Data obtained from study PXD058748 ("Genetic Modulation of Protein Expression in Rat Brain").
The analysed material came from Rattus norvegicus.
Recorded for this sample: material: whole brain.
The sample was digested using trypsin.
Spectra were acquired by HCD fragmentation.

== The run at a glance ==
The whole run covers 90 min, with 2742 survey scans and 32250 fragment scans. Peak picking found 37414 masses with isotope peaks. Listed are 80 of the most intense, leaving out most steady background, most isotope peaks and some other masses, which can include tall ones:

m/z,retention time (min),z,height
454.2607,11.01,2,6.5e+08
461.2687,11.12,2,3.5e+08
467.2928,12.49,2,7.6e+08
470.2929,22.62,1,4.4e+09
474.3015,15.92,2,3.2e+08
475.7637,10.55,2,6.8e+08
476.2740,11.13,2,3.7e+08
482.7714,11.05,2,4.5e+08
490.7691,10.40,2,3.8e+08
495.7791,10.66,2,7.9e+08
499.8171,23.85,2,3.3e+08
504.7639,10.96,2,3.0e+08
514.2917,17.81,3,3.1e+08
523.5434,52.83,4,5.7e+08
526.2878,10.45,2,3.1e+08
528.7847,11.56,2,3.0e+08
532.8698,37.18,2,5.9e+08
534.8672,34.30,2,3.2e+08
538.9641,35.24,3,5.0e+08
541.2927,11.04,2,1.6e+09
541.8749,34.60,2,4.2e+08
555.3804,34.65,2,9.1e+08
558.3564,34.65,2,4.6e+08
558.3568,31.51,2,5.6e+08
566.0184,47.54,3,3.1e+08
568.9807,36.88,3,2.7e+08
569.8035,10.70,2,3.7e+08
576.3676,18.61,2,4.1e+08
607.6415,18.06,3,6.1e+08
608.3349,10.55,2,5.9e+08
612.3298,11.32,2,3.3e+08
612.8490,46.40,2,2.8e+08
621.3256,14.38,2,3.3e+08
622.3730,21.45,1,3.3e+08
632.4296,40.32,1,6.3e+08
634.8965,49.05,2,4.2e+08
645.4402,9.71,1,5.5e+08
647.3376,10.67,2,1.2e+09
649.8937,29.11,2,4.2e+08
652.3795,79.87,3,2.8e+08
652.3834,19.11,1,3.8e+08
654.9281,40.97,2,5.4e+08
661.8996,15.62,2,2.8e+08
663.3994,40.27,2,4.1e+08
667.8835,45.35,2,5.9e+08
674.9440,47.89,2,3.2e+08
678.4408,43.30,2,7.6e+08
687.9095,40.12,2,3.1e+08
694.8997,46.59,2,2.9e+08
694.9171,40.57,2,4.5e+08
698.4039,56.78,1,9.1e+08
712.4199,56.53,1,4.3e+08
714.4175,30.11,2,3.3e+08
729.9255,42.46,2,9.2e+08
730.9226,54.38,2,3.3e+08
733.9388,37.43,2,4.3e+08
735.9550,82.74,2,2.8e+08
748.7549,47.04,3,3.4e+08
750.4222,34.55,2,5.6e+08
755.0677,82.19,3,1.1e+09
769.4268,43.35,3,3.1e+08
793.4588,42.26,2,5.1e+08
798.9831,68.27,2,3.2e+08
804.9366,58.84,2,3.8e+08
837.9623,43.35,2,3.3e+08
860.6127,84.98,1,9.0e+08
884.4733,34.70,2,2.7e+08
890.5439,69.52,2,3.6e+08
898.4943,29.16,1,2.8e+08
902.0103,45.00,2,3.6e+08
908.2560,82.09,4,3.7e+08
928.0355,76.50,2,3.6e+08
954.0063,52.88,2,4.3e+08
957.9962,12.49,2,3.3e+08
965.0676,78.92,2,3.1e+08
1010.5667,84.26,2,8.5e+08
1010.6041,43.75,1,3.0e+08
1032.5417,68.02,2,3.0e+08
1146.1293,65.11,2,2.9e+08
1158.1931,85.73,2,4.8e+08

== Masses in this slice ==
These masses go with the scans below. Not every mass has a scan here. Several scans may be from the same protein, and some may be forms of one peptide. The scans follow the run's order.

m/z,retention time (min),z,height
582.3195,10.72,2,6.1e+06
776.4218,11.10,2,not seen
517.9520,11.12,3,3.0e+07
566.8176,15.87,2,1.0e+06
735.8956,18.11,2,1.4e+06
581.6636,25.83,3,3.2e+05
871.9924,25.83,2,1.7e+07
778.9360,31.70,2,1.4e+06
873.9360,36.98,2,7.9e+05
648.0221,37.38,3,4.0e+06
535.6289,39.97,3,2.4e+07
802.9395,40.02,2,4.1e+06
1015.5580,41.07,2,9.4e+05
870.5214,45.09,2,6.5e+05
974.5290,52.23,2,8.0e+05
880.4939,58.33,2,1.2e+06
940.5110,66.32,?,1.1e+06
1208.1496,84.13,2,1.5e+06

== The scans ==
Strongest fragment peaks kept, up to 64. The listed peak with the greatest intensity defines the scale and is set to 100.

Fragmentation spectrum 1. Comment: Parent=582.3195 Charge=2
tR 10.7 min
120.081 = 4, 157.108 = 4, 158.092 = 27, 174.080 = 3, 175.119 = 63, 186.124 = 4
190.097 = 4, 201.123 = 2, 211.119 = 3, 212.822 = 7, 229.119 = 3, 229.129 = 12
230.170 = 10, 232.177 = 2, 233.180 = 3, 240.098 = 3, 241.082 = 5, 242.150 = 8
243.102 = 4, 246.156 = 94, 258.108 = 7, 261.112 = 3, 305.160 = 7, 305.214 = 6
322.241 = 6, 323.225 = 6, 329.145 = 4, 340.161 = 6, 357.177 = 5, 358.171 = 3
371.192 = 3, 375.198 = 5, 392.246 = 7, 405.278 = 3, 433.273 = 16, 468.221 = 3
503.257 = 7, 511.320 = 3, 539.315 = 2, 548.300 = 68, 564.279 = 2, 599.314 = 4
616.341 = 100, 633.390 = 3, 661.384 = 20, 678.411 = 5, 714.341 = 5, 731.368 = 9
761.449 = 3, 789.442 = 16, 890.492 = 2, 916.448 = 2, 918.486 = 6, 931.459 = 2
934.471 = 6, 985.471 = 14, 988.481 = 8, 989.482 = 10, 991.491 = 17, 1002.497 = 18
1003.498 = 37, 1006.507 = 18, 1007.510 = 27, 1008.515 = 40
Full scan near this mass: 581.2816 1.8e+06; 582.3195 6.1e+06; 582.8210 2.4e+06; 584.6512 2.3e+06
Peptide call: [+304.2071]-QDLQEAR [confident, 99%]
Labelled peaks: [(616.34, "y5"), (246.16, "y2"), (548.30, "b2"), (175.12, "y1"), (158.09, "y1-NH3"), (661.38, "b3"), (789.44, "b4"), (433.27, "b1"), (229.13, "y2-NH3"), (731.37, "y6"), (242.15, "internal LQ"), (258.11, "internal QE"), (503.26, "y4"), (918.49, "b5"), (305.21, "whole tag"), (375.20, "y3"), (714.34, "y6-NH3"), (357.18, "internal DLQ"), (329.15, "internal QEA"), (157.11, "y1-H2O"), (599.31, "y5-NH3"), (405.28, "a1"), (761.45, "a4"), (633.39, "a3"), (229.12, "internal DL"), (358.17, "y3-NH3"), (371.19, "internal LQE"), (240.10, "internal QE-H2O"), (201.12, "internal DL-CO"), (890.49, "a5")]

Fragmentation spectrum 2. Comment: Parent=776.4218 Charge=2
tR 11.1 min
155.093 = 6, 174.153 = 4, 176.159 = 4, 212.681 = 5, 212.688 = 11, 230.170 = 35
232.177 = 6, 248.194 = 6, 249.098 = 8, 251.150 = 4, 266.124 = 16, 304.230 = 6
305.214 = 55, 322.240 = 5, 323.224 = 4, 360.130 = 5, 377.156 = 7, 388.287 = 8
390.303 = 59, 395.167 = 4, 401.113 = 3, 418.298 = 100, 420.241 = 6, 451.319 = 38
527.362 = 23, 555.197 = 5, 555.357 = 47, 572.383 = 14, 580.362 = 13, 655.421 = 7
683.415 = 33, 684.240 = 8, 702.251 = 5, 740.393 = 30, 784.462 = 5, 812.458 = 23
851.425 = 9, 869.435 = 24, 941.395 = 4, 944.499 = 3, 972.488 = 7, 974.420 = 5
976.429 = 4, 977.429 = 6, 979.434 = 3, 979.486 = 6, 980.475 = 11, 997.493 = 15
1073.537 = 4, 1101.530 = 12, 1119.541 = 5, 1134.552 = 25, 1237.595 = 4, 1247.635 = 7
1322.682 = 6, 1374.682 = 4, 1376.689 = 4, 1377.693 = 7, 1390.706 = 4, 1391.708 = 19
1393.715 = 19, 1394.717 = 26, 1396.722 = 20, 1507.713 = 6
Peptide call: [+304.2071]-LHQEC[+57.0215]EK[+304.2071] [fairly confident, 90%]
Labelled peaks: [(418.30, "b1"), (390.30, "a1"), (305.21, "whole tag"), (555.36, "b2"), (451.32, "y1"), (683.42, "b3"), (740.39, "y3"), (1134.55, "y6"), (869.44, "y4"), (527.36, "a2"), (812.46, "b4"), (266.12, "internal HQ"), (997.49, "y5"), (580.36, "y2"), (1101.53, "b6"), (980.48, "y5-NH3"), (851.43, "y4-H2O"), (377.16, "internal HQE-H2O"), (655.42, "a3"), (972.49, "b5"), (979.49, "y5-H2O"), (784.46, "a4"), (555.20, "internal HQEC[+57.0215]"), (1073.54, "a6"), (395.17, "internal HQE"), (944.50, "a5")]

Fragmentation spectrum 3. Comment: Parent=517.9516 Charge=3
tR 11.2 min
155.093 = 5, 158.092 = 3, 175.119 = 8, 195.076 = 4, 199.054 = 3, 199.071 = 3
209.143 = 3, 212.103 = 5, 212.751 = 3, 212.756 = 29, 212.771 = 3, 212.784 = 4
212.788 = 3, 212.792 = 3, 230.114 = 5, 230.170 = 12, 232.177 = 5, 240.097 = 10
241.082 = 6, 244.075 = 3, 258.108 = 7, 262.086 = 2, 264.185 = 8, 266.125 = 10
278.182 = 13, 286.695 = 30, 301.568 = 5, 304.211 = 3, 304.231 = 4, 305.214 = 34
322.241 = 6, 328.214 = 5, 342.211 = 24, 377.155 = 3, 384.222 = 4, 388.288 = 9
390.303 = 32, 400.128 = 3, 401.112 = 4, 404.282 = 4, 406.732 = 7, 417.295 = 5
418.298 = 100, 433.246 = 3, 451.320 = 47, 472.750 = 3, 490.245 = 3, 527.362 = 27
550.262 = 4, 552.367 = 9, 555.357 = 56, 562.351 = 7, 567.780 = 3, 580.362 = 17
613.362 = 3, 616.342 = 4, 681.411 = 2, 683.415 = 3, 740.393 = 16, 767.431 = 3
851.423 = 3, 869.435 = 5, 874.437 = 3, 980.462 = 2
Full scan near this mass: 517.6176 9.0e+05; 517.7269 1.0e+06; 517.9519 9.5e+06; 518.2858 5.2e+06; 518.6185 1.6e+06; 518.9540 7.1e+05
The same neutral mass as scan 2, at another charge and at about the same time. Recurring here: scan 2's b1, b2, b3, y1, y2, y3 and y4.
Peptide call: [+304.2071]-LHQEC[+57.0215]EK[+304.2071] [confident, 99%]
Labelled peaks: [(418.30, "b1"), (555.36, "b2"), (451.32, "y1"), (305.21, "whole tag"), (390.30, "a1"), (527.36, "a2"), (342.21, "b3(2+)"), (580.36, "y2"), (740.39, "y3"), (278.18, "b2(2+)"), (240.10, "internal QE-H2O"), (266.13, "internal HQ"), (562.35, "y2-H2O"), (258.11, "internal QE"), (406.73, "b4(2+)"), (869.44, "y4"), (230.11, "internal QE-CO"), (567.78, "y6(2+)"), (851.42, "y4-H2O"), (683.42, "b3"), (490.25, "y5-H2O(2+)"), (980.46, "y5-NH3")]

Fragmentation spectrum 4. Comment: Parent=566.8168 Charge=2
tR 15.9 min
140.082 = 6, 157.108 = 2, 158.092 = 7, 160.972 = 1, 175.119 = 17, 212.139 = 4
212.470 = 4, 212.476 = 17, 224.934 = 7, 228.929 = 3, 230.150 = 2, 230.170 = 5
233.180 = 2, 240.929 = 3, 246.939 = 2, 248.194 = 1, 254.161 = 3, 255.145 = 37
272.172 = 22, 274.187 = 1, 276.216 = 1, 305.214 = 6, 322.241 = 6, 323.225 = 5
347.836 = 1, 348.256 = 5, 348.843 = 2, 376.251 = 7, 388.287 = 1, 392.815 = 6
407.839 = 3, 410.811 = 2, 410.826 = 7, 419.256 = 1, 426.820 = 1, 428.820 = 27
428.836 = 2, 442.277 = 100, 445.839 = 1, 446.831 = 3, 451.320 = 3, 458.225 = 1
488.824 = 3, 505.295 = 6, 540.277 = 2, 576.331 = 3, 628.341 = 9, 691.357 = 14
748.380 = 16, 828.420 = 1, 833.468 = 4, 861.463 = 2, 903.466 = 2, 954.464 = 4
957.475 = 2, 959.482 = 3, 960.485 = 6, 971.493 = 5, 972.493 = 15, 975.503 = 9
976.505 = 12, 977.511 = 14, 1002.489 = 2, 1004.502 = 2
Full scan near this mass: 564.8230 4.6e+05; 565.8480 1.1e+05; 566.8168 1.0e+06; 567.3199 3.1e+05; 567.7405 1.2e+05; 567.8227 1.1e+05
Peptide call: [+304.2071]-AEADGIPR [confident, 99%]
Labelled peaks: [(442.28, "y4"), (255.15, "y2-NH3"), (272.17, "y2"), (175.12, "y1"), (748.38, "b5"), (691.36, "b4"), (628.34, "y6"), (376.25, "b1"), (158.09, "y1-NH3"), (305.21, "whole tag"), (505.30, "b2"), (348.26, "a1"), (833.47, "a6"), (576.33, "b3"), (254.16, "y2-H2O"), (861.46, "b6"), (157.11, "y1-H2O"), (540.28, "y5-NH3")]

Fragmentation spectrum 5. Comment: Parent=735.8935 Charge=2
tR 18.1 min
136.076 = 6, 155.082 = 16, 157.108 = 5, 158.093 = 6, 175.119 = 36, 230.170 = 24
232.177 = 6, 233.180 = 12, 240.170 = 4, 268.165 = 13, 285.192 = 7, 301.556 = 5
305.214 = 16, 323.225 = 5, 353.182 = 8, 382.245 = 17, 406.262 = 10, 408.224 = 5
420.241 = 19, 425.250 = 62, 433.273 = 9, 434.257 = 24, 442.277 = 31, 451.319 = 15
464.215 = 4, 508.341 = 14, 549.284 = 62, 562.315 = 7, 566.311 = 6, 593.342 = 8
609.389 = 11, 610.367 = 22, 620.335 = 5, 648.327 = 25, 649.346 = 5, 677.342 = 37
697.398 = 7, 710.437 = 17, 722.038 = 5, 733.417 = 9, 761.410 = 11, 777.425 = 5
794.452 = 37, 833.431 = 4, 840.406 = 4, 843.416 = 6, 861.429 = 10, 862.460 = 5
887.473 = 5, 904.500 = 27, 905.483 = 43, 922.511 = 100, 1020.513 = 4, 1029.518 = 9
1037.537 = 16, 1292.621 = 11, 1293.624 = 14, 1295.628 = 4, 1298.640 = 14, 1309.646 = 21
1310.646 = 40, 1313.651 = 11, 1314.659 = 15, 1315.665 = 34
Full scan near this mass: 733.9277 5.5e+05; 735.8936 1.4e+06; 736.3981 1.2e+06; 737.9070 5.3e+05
Peptide call: [+304.2071]-EDQPSPAPGLR [confident, 99%]
Labelled peaks: [(922.51, "y9"), (549.28, "b2"), (425.25, "y4-NH3"), (905.48, "y9-NH3"), (677.34, "b3"), (794.45, "y8"), (175.12, "y1"), (442.28, "y4"), (904.50, "y9-H2O"), (434.26, "b1"), (610.37, "y6"), (155.08, "internal PG"), (1037.54, "y10"), (305.21, "whole tag"), (268.17, "internal PGL"), (861.43, "b5"), (406.26, "a1"), (1029.52, "b7"), (593.34, "y6-NH3"), (353.18, "internal PSPA"), (697.40, "y7"), (158.09, "y1-NH3"), (843.42, "b5-H2O"), (157.11, "y1-H2O"), (777.43, "y8-NH3"), (649.35, "a3"), (833.43, "a5"), (1020.51, "y10-NH3")]
Probably mixed in: [+304.2071]-DNNITTGK[+304.2071], 2+, precursor 735.92. Ions: y1 451.32, y2 508.34, y3 609.39, b3 648.33, y4 710.44, b4 761.41, b5 862.46

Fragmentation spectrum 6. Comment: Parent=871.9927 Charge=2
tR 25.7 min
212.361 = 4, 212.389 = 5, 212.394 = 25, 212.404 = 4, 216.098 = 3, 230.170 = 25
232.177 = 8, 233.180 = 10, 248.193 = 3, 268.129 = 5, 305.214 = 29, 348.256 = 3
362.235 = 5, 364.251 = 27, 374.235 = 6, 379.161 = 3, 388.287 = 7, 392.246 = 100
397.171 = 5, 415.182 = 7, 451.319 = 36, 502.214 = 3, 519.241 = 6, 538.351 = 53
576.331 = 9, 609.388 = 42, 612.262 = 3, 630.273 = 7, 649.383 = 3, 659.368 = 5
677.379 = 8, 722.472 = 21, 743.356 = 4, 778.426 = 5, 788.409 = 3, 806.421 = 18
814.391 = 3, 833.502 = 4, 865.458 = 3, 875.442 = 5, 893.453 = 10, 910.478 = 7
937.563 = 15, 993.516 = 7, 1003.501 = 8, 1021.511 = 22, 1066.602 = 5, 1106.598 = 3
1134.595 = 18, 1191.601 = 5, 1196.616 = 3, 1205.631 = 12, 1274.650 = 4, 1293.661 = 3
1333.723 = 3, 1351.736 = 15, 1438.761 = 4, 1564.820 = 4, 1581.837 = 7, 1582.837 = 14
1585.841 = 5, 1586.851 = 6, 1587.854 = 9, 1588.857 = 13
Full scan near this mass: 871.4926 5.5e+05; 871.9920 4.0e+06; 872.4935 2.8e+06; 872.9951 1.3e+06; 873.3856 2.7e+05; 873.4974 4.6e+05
Peptide call: [+304.2071]-SPSTESQLASK[+304.2071] [confident, 99%]
Labelled peaks: [(392.25, "b1"), (538.35, "y2"), (609.39, "y3"), (451.32, "y1"), (305.21, "whole tag"), (364.25, "a1"), (1021.51, "b7"), (722.47, "y4"), (806.42, "b5"), (1134.60, "b8"), (1351.74, "y10"), (937.56, "y6"), (1205.63, "b9"), (893.45, "b6"), (576.33, "b3"), (677.38, "b4"), (1003.50, "b7-H2O"), (415.18, "internal PSTE"), (993.52, "a7"), (630.27, "internal PSTESQ"), (778.43, "a5"), (659.37, "b4-H2O"), (1066.60, "y7"), (875.44, "b6-H2O"), (833.50, "y5-NH3"), (1274.65, "b10-H2O"), (502.21, "internal PSTES"), (216.10, "internal SQ"), (788.41, "b5-H2O"), (1333.72, "y10-H2O"), (649.38, "a4"), (865.46, "a6"), (1106.60, "a8")]

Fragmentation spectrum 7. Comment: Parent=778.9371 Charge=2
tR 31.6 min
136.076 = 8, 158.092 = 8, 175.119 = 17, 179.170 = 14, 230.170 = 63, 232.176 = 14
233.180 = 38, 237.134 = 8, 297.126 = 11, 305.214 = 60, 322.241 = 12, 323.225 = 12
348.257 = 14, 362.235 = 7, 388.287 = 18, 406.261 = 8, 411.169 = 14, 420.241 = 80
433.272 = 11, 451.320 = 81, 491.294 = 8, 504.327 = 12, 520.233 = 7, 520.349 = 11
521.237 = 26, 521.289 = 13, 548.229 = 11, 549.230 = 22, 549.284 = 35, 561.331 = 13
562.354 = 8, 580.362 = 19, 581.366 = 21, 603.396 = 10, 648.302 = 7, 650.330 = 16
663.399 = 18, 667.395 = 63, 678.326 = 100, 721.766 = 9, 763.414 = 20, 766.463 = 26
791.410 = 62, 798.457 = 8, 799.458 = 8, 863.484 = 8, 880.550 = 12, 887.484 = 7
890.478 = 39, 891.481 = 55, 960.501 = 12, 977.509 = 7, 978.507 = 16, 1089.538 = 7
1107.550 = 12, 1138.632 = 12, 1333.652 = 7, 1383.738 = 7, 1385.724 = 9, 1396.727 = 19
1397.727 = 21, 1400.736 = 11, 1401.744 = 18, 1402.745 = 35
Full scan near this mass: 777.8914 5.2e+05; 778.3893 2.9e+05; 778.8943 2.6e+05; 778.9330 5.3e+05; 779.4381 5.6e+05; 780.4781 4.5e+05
Peptide call: [+304.2071]-DEEIVSEK[+304.2071] [confident, 99%]
Labelled peaks: [(678.33, "b3"), (451.32, "y1"), (420.24, "b1"), (667.40, "y3"), (791.41, "b4"), (305.21, "whole tag"), (890.48, "b5"), (549.28, "b2"), (766.46, "y4"), (763.41, "a4"), (580.36, "y2"), (650.33, "a3"), (521.29, "a2"), (562.35, "y2-H2O"), (977.51, "b6")]

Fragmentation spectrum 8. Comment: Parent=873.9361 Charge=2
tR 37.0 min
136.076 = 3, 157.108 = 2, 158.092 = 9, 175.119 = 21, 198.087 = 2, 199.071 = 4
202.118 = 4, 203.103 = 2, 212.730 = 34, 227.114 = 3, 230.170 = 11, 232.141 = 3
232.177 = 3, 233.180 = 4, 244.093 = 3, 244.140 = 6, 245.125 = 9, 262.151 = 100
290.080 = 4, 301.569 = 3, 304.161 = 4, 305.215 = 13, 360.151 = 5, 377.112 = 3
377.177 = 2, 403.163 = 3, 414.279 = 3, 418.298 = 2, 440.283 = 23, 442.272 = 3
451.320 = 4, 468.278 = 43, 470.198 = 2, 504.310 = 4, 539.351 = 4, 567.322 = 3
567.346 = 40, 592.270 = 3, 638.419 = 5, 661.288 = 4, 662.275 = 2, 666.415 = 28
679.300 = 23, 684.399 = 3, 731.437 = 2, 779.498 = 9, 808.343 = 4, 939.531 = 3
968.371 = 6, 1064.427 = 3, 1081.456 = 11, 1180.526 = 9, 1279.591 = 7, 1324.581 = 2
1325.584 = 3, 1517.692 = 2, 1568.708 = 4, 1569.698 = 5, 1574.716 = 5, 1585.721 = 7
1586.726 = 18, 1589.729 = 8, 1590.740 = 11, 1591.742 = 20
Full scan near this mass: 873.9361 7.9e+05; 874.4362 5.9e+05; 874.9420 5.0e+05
Peptide call: [+304.2071]-YVVLC[+57.0215]ESSQDSR [confident, 99%]
Labelled peaks: [(262.15, "y2"), (468.28, "b1"), (567.35, "b2"), (666.42, "b3"), (679.30, "y6"), (440.28, "a1"), (175.12, "y1"), (305.22, "whole tag"), (1081.46, "y9"), (245.13, "y2-NH3"), (779.50, "b4"), (158.09, "y1-NH3"), (1180.53, "y10"), (1279.59, "y11"), (968.37, "y8"), (244.14, "y2-H2O"), (360.15, "y3-NH3"), (638.42, "a3"), (539.35, "a2"), (808.34, "y7"), (661.29, "y6-H2O"), (290.08, "internal C[+57.0215]E"), (244.09, "internal QD"), (377.11, "internal C[+57.0215]ES"), (939.53, "b5"), (1064.43, "y9-NH3"), (403.16, "internal LC[+57.0215]E"), (136.08, "imm. Y"), (592.27, "y5"), (157.11, "y1-H2O"), (662.28, "y6-NH3"), (377.18, "y3")]

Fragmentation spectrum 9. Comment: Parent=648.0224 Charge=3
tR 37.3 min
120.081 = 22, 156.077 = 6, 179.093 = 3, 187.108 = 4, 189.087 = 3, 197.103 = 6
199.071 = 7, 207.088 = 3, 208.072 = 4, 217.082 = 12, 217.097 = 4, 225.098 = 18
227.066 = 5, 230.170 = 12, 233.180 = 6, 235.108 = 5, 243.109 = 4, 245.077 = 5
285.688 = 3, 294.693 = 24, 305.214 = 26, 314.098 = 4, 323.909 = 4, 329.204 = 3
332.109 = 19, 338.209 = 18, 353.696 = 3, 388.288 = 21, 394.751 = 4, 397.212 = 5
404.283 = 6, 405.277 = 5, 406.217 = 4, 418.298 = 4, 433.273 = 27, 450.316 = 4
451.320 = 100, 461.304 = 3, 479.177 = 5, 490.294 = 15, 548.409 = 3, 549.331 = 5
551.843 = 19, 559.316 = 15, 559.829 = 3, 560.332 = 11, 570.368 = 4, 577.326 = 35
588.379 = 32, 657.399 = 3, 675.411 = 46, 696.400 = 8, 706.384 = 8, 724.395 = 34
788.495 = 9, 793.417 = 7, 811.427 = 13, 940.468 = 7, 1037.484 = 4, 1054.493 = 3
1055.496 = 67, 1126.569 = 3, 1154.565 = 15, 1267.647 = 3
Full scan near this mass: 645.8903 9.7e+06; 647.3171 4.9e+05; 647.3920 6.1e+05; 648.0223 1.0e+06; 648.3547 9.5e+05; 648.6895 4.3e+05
Peptide call: [+304.2071]-QGSFSEDVISHK[+304.2071] [confident, 99%]
Labelled peaks: [(451.32, "y1"), (1055.50, "b7"), (675.41, "y3"), (577.33, "b3"), (724.40, "b4"), (588.38, "y2"), (433.27, "b1"), (305.21, "whole tag"), (294.69, "y2(2+)"), (120.08, "imm. F"), (332.11, "internal SED"), (225.10, "internal SH"), (338.21, "y3(2+)"), (559.32, "b3-H2O"), (1154.57, "b8"), (490.29, "b2"), (811.43, "b5"), (217.08, "internal SE"), (788.50, "y4"), (696.40, "a4"), (706.38, "b4-H2O"), (793.42, "b5-H2O"), (199.07, "internal SE-H2O"), (940.47, "b6"), (197.10, "internal SH-CO"), (549.33, "a3"), (245.08, "internal ED"), (405.28, "a1"), (479.18, "internal FSED"), (235.11, "internal SF"), (227.07, "internal ED-H2O"), (314.10, "internal SED-H2O"), (570.37, "y2-H2O"), (394.75, "y4(2+)"), (217.10, "internal SF-H2O"), (1037.48, "b7-H2O"), (207.09, "internal SH-H2O"), (189.09, "internal SE-CO"), (657.40, "y3-H2O"), (1126.57, "a8"), (1267.65, "b9"), (329.20, "y3-H2O(2+)")]

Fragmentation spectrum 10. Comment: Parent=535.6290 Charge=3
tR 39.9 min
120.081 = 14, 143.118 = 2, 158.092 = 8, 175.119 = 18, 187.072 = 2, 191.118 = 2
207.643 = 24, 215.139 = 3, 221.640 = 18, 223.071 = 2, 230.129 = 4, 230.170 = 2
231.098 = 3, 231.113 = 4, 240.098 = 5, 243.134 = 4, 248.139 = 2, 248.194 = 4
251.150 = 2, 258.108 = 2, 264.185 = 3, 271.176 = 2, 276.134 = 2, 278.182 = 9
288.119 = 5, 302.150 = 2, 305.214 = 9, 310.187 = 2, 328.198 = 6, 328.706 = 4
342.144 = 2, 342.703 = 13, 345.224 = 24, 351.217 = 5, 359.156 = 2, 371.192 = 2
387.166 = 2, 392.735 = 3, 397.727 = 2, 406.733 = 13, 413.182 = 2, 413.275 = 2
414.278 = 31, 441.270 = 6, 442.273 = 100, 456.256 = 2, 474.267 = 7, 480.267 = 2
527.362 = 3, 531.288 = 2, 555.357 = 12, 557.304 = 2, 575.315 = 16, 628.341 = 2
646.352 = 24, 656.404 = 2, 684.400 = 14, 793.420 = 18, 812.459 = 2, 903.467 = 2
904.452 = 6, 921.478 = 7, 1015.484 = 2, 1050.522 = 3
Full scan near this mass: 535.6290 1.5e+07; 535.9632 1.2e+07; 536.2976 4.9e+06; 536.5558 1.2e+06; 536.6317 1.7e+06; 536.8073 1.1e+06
Peptide call: [+304.2071]-HLEQFATEGLR [confident, 99%]
Labelled peaks: [(442.27, "b1"), (414.28, "a1"), (646.35, "y6"), (345.22, "y3"), (221.64, "b1(2+)"), (175.12, "y1"), (793.42, "y7"), (575.32, "y5"), (120.08, "imm. F"), (684.40, "b3"), (342.70, "b3(2+)"), (406.73, "b4(2+)"), (555.36, "b2"), (305.21, "whole tag"), (278.18, "b2(2+)"), (158.09, "y1-NH3"), (921.48, "y8"), (474.27, "y4"), (904.45, "y8-NH3"), (328.20, "y3-NH3"), (240.10, "internal EQ-H2O"), (288.12, "internal TEG"), (243.13, "internal LE"), (231.10, "internal TE"), (527.36, "a2"), (215.14, "internal LE-CO"), (1050.52, "y9"), (628.34, "y6-H2O"), (456.26, "y4-H2O"), (258.11, "internal EQ"), (903.47, "y8-H2O"), (271.18, "y2-NH3"), (812.46, "b4"), (371.19, "internal LEQ"), (397.73, "b4-H2O(2+)"), (480.27, "b5(2+)"), (656.40, "a3"), (248.14, "internal QF-CO"), (276.13, "internal QF"), (557.30, "y5-H2O"), (187.07, "internal EG"), (359.16, "internal ATEG")]

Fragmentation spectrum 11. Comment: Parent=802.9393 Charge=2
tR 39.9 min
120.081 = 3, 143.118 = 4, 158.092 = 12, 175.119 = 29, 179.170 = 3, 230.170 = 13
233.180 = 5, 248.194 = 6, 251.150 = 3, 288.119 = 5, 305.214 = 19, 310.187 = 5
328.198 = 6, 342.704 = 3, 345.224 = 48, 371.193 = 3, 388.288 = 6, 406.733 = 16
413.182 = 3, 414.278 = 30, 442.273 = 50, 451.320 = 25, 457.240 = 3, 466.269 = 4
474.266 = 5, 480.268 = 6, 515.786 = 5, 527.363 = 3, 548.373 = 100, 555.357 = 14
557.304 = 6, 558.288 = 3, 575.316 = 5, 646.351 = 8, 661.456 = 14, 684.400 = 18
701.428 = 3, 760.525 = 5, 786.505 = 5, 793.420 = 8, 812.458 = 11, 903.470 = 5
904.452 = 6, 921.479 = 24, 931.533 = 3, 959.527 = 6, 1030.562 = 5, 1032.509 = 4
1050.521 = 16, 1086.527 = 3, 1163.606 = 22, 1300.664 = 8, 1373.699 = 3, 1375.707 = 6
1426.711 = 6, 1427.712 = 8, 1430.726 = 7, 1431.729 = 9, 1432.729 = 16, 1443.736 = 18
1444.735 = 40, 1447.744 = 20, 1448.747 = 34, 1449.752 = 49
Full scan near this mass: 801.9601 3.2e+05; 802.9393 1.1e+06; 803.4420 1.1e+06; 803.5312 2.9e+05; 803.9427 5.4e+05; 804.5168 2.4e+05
Same neutral mass as scan 10, in a different charge state and at about the same time. The peaks in common include scan 10's y1, y3, y4, y5, y6, y7, y8 and y9.
Peptide call: [+304.2071]-HLEQFATEGLR [confident, 99%]
Labelled peaks: [(442.27, "b1"), (345.22, "y3"), (414.28, "a1"), (175.12, "y1"), (921.48, "y8"), (1163.61, "y10"), (305.21, "whole tag"), (684.40, "b3"), (1050.52, "y9"), (555.36, "b2"), (158.09, "y1-NH3"), (812.46, "b4"), (646.35, "y6"), (793.42, "y7"), (328.20, "y3-NH3"), (557.30, "y5-H2O"), (480.27, "b5(2+)"), (904.45, "y8-NH3"), (959.53, "b5"), (515.79, "b6(2+)"), (1030.56, "b6"), (575.32, "y5"), (288.12, "internal TEG"), (474.27, "y4"), (903.47, "y8-H2O"), (1032.51, "y9-H2O"), (120.08, "imm. F"), (931.53, "a5"), (527.36, "a2"), (457.24, "y4-NH3"), (558.29, "y5-NH3"), (371.19, "internal LEQ")]

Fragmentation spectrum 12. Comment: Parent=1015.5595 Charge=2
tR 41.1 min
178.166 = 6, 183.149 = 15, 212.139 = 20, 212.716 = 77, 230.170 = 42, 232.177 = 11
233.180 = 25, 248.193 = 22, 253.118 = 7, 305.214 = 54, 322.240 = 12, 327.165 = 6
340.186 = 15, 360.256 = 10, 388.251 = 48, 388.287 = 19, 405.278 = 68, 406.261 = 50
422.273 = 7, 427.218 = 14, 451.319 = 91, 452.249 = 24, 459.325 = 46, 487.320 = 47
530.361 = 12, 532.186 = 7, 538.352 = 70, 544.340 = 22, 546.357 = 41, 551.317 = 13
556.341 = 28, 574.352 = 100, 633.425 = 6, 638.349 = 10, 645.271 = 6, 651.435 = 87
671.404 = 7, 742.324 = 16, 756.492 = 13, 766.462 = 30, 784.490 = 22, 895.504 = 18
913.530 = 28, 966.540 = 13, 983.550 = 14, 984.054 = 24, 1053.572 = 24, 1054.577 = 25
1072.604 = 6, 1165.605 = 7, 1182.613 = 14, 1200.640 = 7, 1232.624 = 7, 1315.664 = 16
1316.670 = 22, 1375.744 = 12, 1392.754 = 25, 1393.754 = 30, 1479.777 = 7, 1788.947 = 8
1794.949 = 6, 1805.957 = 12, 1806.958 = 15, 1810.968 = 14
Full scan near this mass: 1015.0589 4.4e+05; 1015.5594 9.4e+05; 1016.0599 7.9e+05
Peptide call: [+304.2071]-M[+15.9949]VSPIESAEDLSK[+304.2071] [fairly confident, 90%]
Labelled peaks: [(574.35, "b3-CH4SO"), (451.32, "y1"), (651.44, "y3"), (538.35, "y2"), (305.21, "whole tag"), (487.32, "b2-CH4SO"), (766.46, "y4"), (1393.75, "y10 isotope"), (913.53, "b6-CH4SO"), (1392.75, "y10"), (1054.58, "y7 isotope"), (1053.57, "y7"), (452.25, "b1"), (984.05, "precursor-CH4SO(2+) isotope"), (784.49, "b5-CH4SO"), (1316.67, "b10-CH4SO isotope"), (895.50, "y5"), (1315.66, "b10-CH4SO"), (340.19, "internal PIE"), (427.22, "internal SPIE"), (1182.61, "y8"), (983.55, "precursor-CH4SO(2+)"), (551.32, "b2"), (966.54, "y6"), (638.35, "b3"), (1479.78, "y11"), (1200.64, "b9-CH4SO"), (671.40, "b4-CH4SO"), (633.43, "y3-H2O")]

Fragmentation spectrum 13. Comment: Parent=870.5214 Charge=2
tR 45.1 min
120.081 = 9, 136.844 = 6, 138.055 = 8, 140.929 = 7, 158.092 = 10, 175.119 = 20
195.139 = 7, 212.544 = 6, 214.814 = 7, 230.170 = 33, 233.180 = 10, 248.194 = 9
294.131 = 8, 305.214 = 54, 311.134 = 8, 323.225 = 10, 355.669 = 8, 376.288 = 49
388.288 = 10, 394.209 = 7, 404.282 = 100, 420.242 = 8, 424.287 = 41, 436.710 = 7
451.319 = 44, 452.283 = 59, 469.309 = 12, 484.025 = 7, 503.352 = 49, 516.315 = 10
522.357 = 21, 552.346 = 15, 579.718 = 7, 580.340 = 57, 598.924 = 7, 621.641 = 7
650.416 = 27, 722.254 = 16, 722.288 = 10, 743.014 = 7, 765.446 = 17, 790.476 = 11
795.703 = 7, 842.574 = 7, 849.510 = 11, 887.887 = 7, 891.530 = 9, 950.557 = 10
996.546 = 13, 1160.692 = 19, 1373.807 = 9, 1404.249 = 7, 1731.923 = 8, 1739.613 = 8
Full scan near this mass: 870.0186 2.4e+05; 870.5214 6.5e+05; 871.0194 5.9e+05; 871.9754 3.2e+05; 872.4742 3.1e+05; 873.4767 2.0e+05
Peptide call: [+304.2071]-FQPLTAQQAK[+304.2071] [confident, 99%]
Labelled peaks: [(452.28, "b1"), (580.34, "b2"), (305.21, "whole tag"), (451.32, "y1"), (424.29, "a1"), (650.42, "y3"), (522.36, "y2"), (1160.69, "y8"), (552.35, "a2"), (790.48, "b4"), (849.51, "y5"), (950.56, "y6"), (891.53, "b5"), (120.08, "imm. F")]

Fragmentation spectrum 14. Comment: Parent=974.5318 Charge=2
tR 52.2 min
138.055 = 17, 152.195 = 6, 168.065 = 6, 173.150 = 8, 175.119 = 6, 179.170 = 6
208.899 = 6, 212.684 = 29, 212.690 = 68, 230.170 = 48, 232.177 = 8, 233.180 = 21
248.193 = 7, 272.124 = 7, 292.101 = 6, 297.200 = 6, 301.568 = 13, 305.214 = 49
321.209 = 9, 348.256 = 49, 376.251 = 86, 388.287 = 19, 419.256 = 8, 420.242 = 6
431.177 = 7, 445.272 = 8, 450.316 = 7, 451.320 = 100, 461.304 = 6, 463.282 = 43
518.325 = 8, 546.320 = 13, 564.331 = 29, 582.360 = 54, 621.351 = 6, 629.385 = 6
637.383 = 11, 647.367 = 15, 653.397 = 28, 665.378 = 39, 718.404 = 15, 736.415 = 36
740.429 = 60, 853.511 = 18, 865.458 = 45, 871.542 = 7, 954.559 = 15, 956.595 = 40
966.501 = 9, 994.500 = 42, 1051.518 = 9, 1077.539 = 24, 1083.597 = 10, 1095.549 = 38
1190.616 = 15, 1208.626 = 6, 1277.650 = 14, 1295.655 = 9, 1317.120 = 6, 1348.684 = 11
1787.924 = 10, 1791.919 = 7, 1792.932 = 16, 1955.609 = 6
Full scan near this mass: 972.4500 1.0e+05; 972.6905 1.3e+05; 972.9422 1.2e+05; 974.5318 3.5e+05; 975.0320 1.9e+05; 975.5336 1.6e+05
Peptide call: [+304.2071]-ASTTAEETISAMK[+304.2071] [confident, 99%]
Labelled peaks: [(451.32, "y1"), (376.25, "b1"), (740.43, "y4"), (582.36, "y2"), (348.26, "a1"), (305.21, "whole tag"), (865.46, "b6"), (463.28, "b2"), (994.50, "b7"), (665.38, "b4"), (1095.55, "b8"), (736.42, "b5"), (564.33, "b3"), (653.40, "y3"), (1077.54, "b8-H2O"), (853.51, "y5"), (1190.62, "b9-H2O"), (718.40, "b5-H2O"), (954.56, "y6"), (647.37, "b4-H2O"), (1277.65, "b10-H2O"), (546.32, "b3-H2O"), (1348.68, "b11-H2O"), (637.38, "a4"), (1083.60, "y7"), (1295.66, "b10"), (966.50, "a7"), (445.27, "b2-H2O"), (431.18, "internal TAEE"), (1208.63, "b9")]

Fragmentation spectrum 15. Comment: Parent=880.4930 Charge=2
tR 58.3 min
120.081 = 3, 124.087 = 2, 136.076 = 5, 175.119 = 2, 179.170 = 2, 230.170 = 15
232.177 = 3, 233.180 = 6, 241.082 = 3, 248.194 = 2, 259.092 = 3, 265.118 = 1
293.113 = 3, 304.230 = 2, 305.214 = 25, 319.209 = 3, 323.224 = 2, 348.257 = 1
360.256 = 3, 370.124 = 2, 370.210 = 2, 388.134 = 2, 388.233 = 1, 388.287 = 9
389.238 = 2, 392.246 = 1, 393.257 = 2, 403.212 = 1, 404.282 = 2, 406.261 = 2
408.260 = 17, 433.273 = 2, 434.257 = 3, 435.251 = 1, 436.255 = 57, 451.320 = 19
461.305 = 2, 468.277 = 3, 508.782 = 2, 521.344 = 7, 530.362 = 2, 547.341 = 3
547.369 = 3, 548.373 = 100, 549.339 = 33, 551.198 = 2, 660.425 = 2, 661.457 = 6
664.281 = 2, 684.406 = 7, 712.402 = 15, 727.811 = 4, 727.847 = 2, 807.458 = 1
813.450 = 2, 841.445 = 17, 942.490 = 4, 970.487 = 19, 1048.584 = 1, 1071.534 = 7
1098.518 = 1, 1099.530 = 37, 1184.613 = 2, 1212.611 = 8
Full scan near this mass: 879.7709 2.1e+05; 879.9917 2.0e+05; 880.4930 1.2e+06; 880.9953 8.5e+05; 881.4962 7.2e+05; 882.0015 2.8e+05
Peptide call: [+304.2071]-MLYEEEIPK[+304.2071] [confident, 99%]
Labelled peaks: [(548.37, "y2"), (436.26, "b1"), (1099.53, "b6"), (549.34, "b2"), (305.21, "whole tag"), (970.49, "b5"), (451.32, "y1"), (841.45, "b4"), (408.26, "a1"), (712.40, "b3"), (1212.61, "b7"), (684.41, "a3"), (521.34, "a2"), (1071.53, "a6"), (661.46, "y3"), (136.08, "imm. Y"), (942.49, "a5"), (259.09, "internal EE"), (293.11, "internal YE"), (241.08, "internal EE-H2O"), (530.36, "y2-H2O"), (388.13, "internal EEE"), (1184.61, "a7"), (551.20, "internal YEEE"), (813.45, "a4"), (370.12, "internal EEE-H2O"), (1048.58, "y6"), (265.12, "internal YE-CO")]

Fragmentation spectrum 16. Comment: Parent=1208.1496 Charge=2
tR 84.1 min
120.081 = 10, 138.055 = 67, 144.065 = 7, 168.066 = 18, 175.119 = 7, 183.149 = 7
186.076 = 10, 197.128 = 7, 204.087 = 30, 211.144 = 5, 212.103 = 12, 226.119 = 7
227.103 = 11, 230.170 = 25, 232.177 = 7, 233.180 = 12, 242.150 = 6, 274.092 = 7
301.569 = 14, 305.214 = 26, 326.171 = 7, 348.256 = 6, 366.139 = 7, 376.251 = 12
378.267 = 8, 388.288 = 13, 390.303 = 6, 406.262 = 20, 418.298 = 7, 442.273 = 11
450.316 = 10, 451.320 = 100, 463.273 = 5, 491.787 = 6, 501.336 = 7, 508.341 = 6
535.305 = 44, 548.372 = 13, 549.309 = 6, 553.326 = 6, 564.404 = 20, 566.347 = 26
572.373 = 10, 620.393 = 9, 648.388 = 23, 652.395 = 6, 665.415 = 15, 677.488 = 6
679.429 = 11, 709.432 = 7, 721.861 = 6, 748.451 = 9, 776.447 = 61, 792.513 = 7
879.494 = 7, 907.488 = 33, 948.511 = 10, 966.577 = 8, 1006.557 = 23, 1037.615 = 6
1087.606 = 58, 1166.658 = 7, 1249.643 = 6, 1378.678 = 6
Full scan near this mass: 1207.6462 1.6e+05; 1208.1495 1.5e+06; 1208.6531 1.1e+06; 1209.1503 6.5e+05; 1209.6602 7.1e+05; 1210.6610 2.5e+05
Peptide call: [+304.2071]-TELQMVQDEASSLLDK[+304.2071] [confident, 99%]
Labelled peaks: [(451.32, "y1"), (776.45, "b4"), (535.31, "b2"), (907.49, "b5"), (305.21, "whole tag"), (566.35, "y2"), (648.39, "b3"), (1006.56, "b6"), (406.26, "b1"), (679.43, "y3"), (620.39, "a3"), (748.45, "a4"), (966.58, "y6"), (378.27, "a1"), (792.51, "y4"), (1166.66, "y8"), (879.49, "a5"), (1249.64, "b8"), (1378.68, "b9"), (242.15, "internal LQ"), (1037.62, "y7")]

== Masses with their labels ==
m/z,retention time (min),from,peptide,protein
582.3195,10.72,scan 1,[+304.2071]-QDLQEAR,Gripap1 (or a close relative)
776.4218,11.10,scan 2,[+304.2071]-LHQEC[+57.0215]EK[+304.2071],Hsph1
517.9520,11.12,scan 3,[+304.2071]-LHQEC[+57.0215]EK[+304.2071],Hsph1
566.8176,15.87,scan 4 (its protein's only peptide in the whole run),[+304.2071]-AEADGIPR,Mtrfr (rests on one peptide)
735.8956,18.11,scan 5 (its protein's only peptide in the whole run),[+304.2071]-EDQPSPAPGLR,Pik3ip1 (rests on one peptide)
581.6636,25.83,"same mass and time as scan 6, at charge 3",[+304.2071]-SPSTESQLASK[+304.2071],Add2
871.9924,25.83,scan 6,[+304.2071]-SPSTESQLASK[+304.2071],Add2
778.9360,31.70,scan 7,[+304.2071]-DEEIVSEK[+304.2071],Slc9a6
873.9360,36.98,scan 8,[+304.2071]-YVVLC[+57.0215]ESSQDSR,Tbc1d15
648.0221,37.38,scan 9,[+304.2071]-QGSFSEDVISHK[+304.2071],Macf1
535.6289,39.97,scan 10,[+304.2071]-HLEQFATEGLR,Atp8a1
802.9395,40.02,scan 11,[+304.2071]-HLEQFATEGLR,Atp8a1
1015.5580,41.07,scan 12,[+304.2071]-M[+15.9949]VSPIESAEDLSK[+304.2071],Gria2
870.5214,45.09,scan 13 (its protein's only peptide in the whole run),[+304.2071]-FQPLTAQQAK[+304.2071],Cdkl5 (rests on one peptide)
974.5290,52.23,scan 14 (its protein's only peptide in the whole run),[+304.2071]-ASTTAEETISAMK[+304.2071],Abcb9 (rests on one peptide)
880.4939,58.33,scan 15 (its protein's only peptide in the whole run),[+304.2071]-MLYEEEIPK[+304.2071],Ppp1r12b (rests on one peptide)
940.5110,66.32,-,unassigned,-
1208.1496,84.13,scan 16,[+304.2071]-TELQMVQDEASSLLDK[+304.2071],Fam184a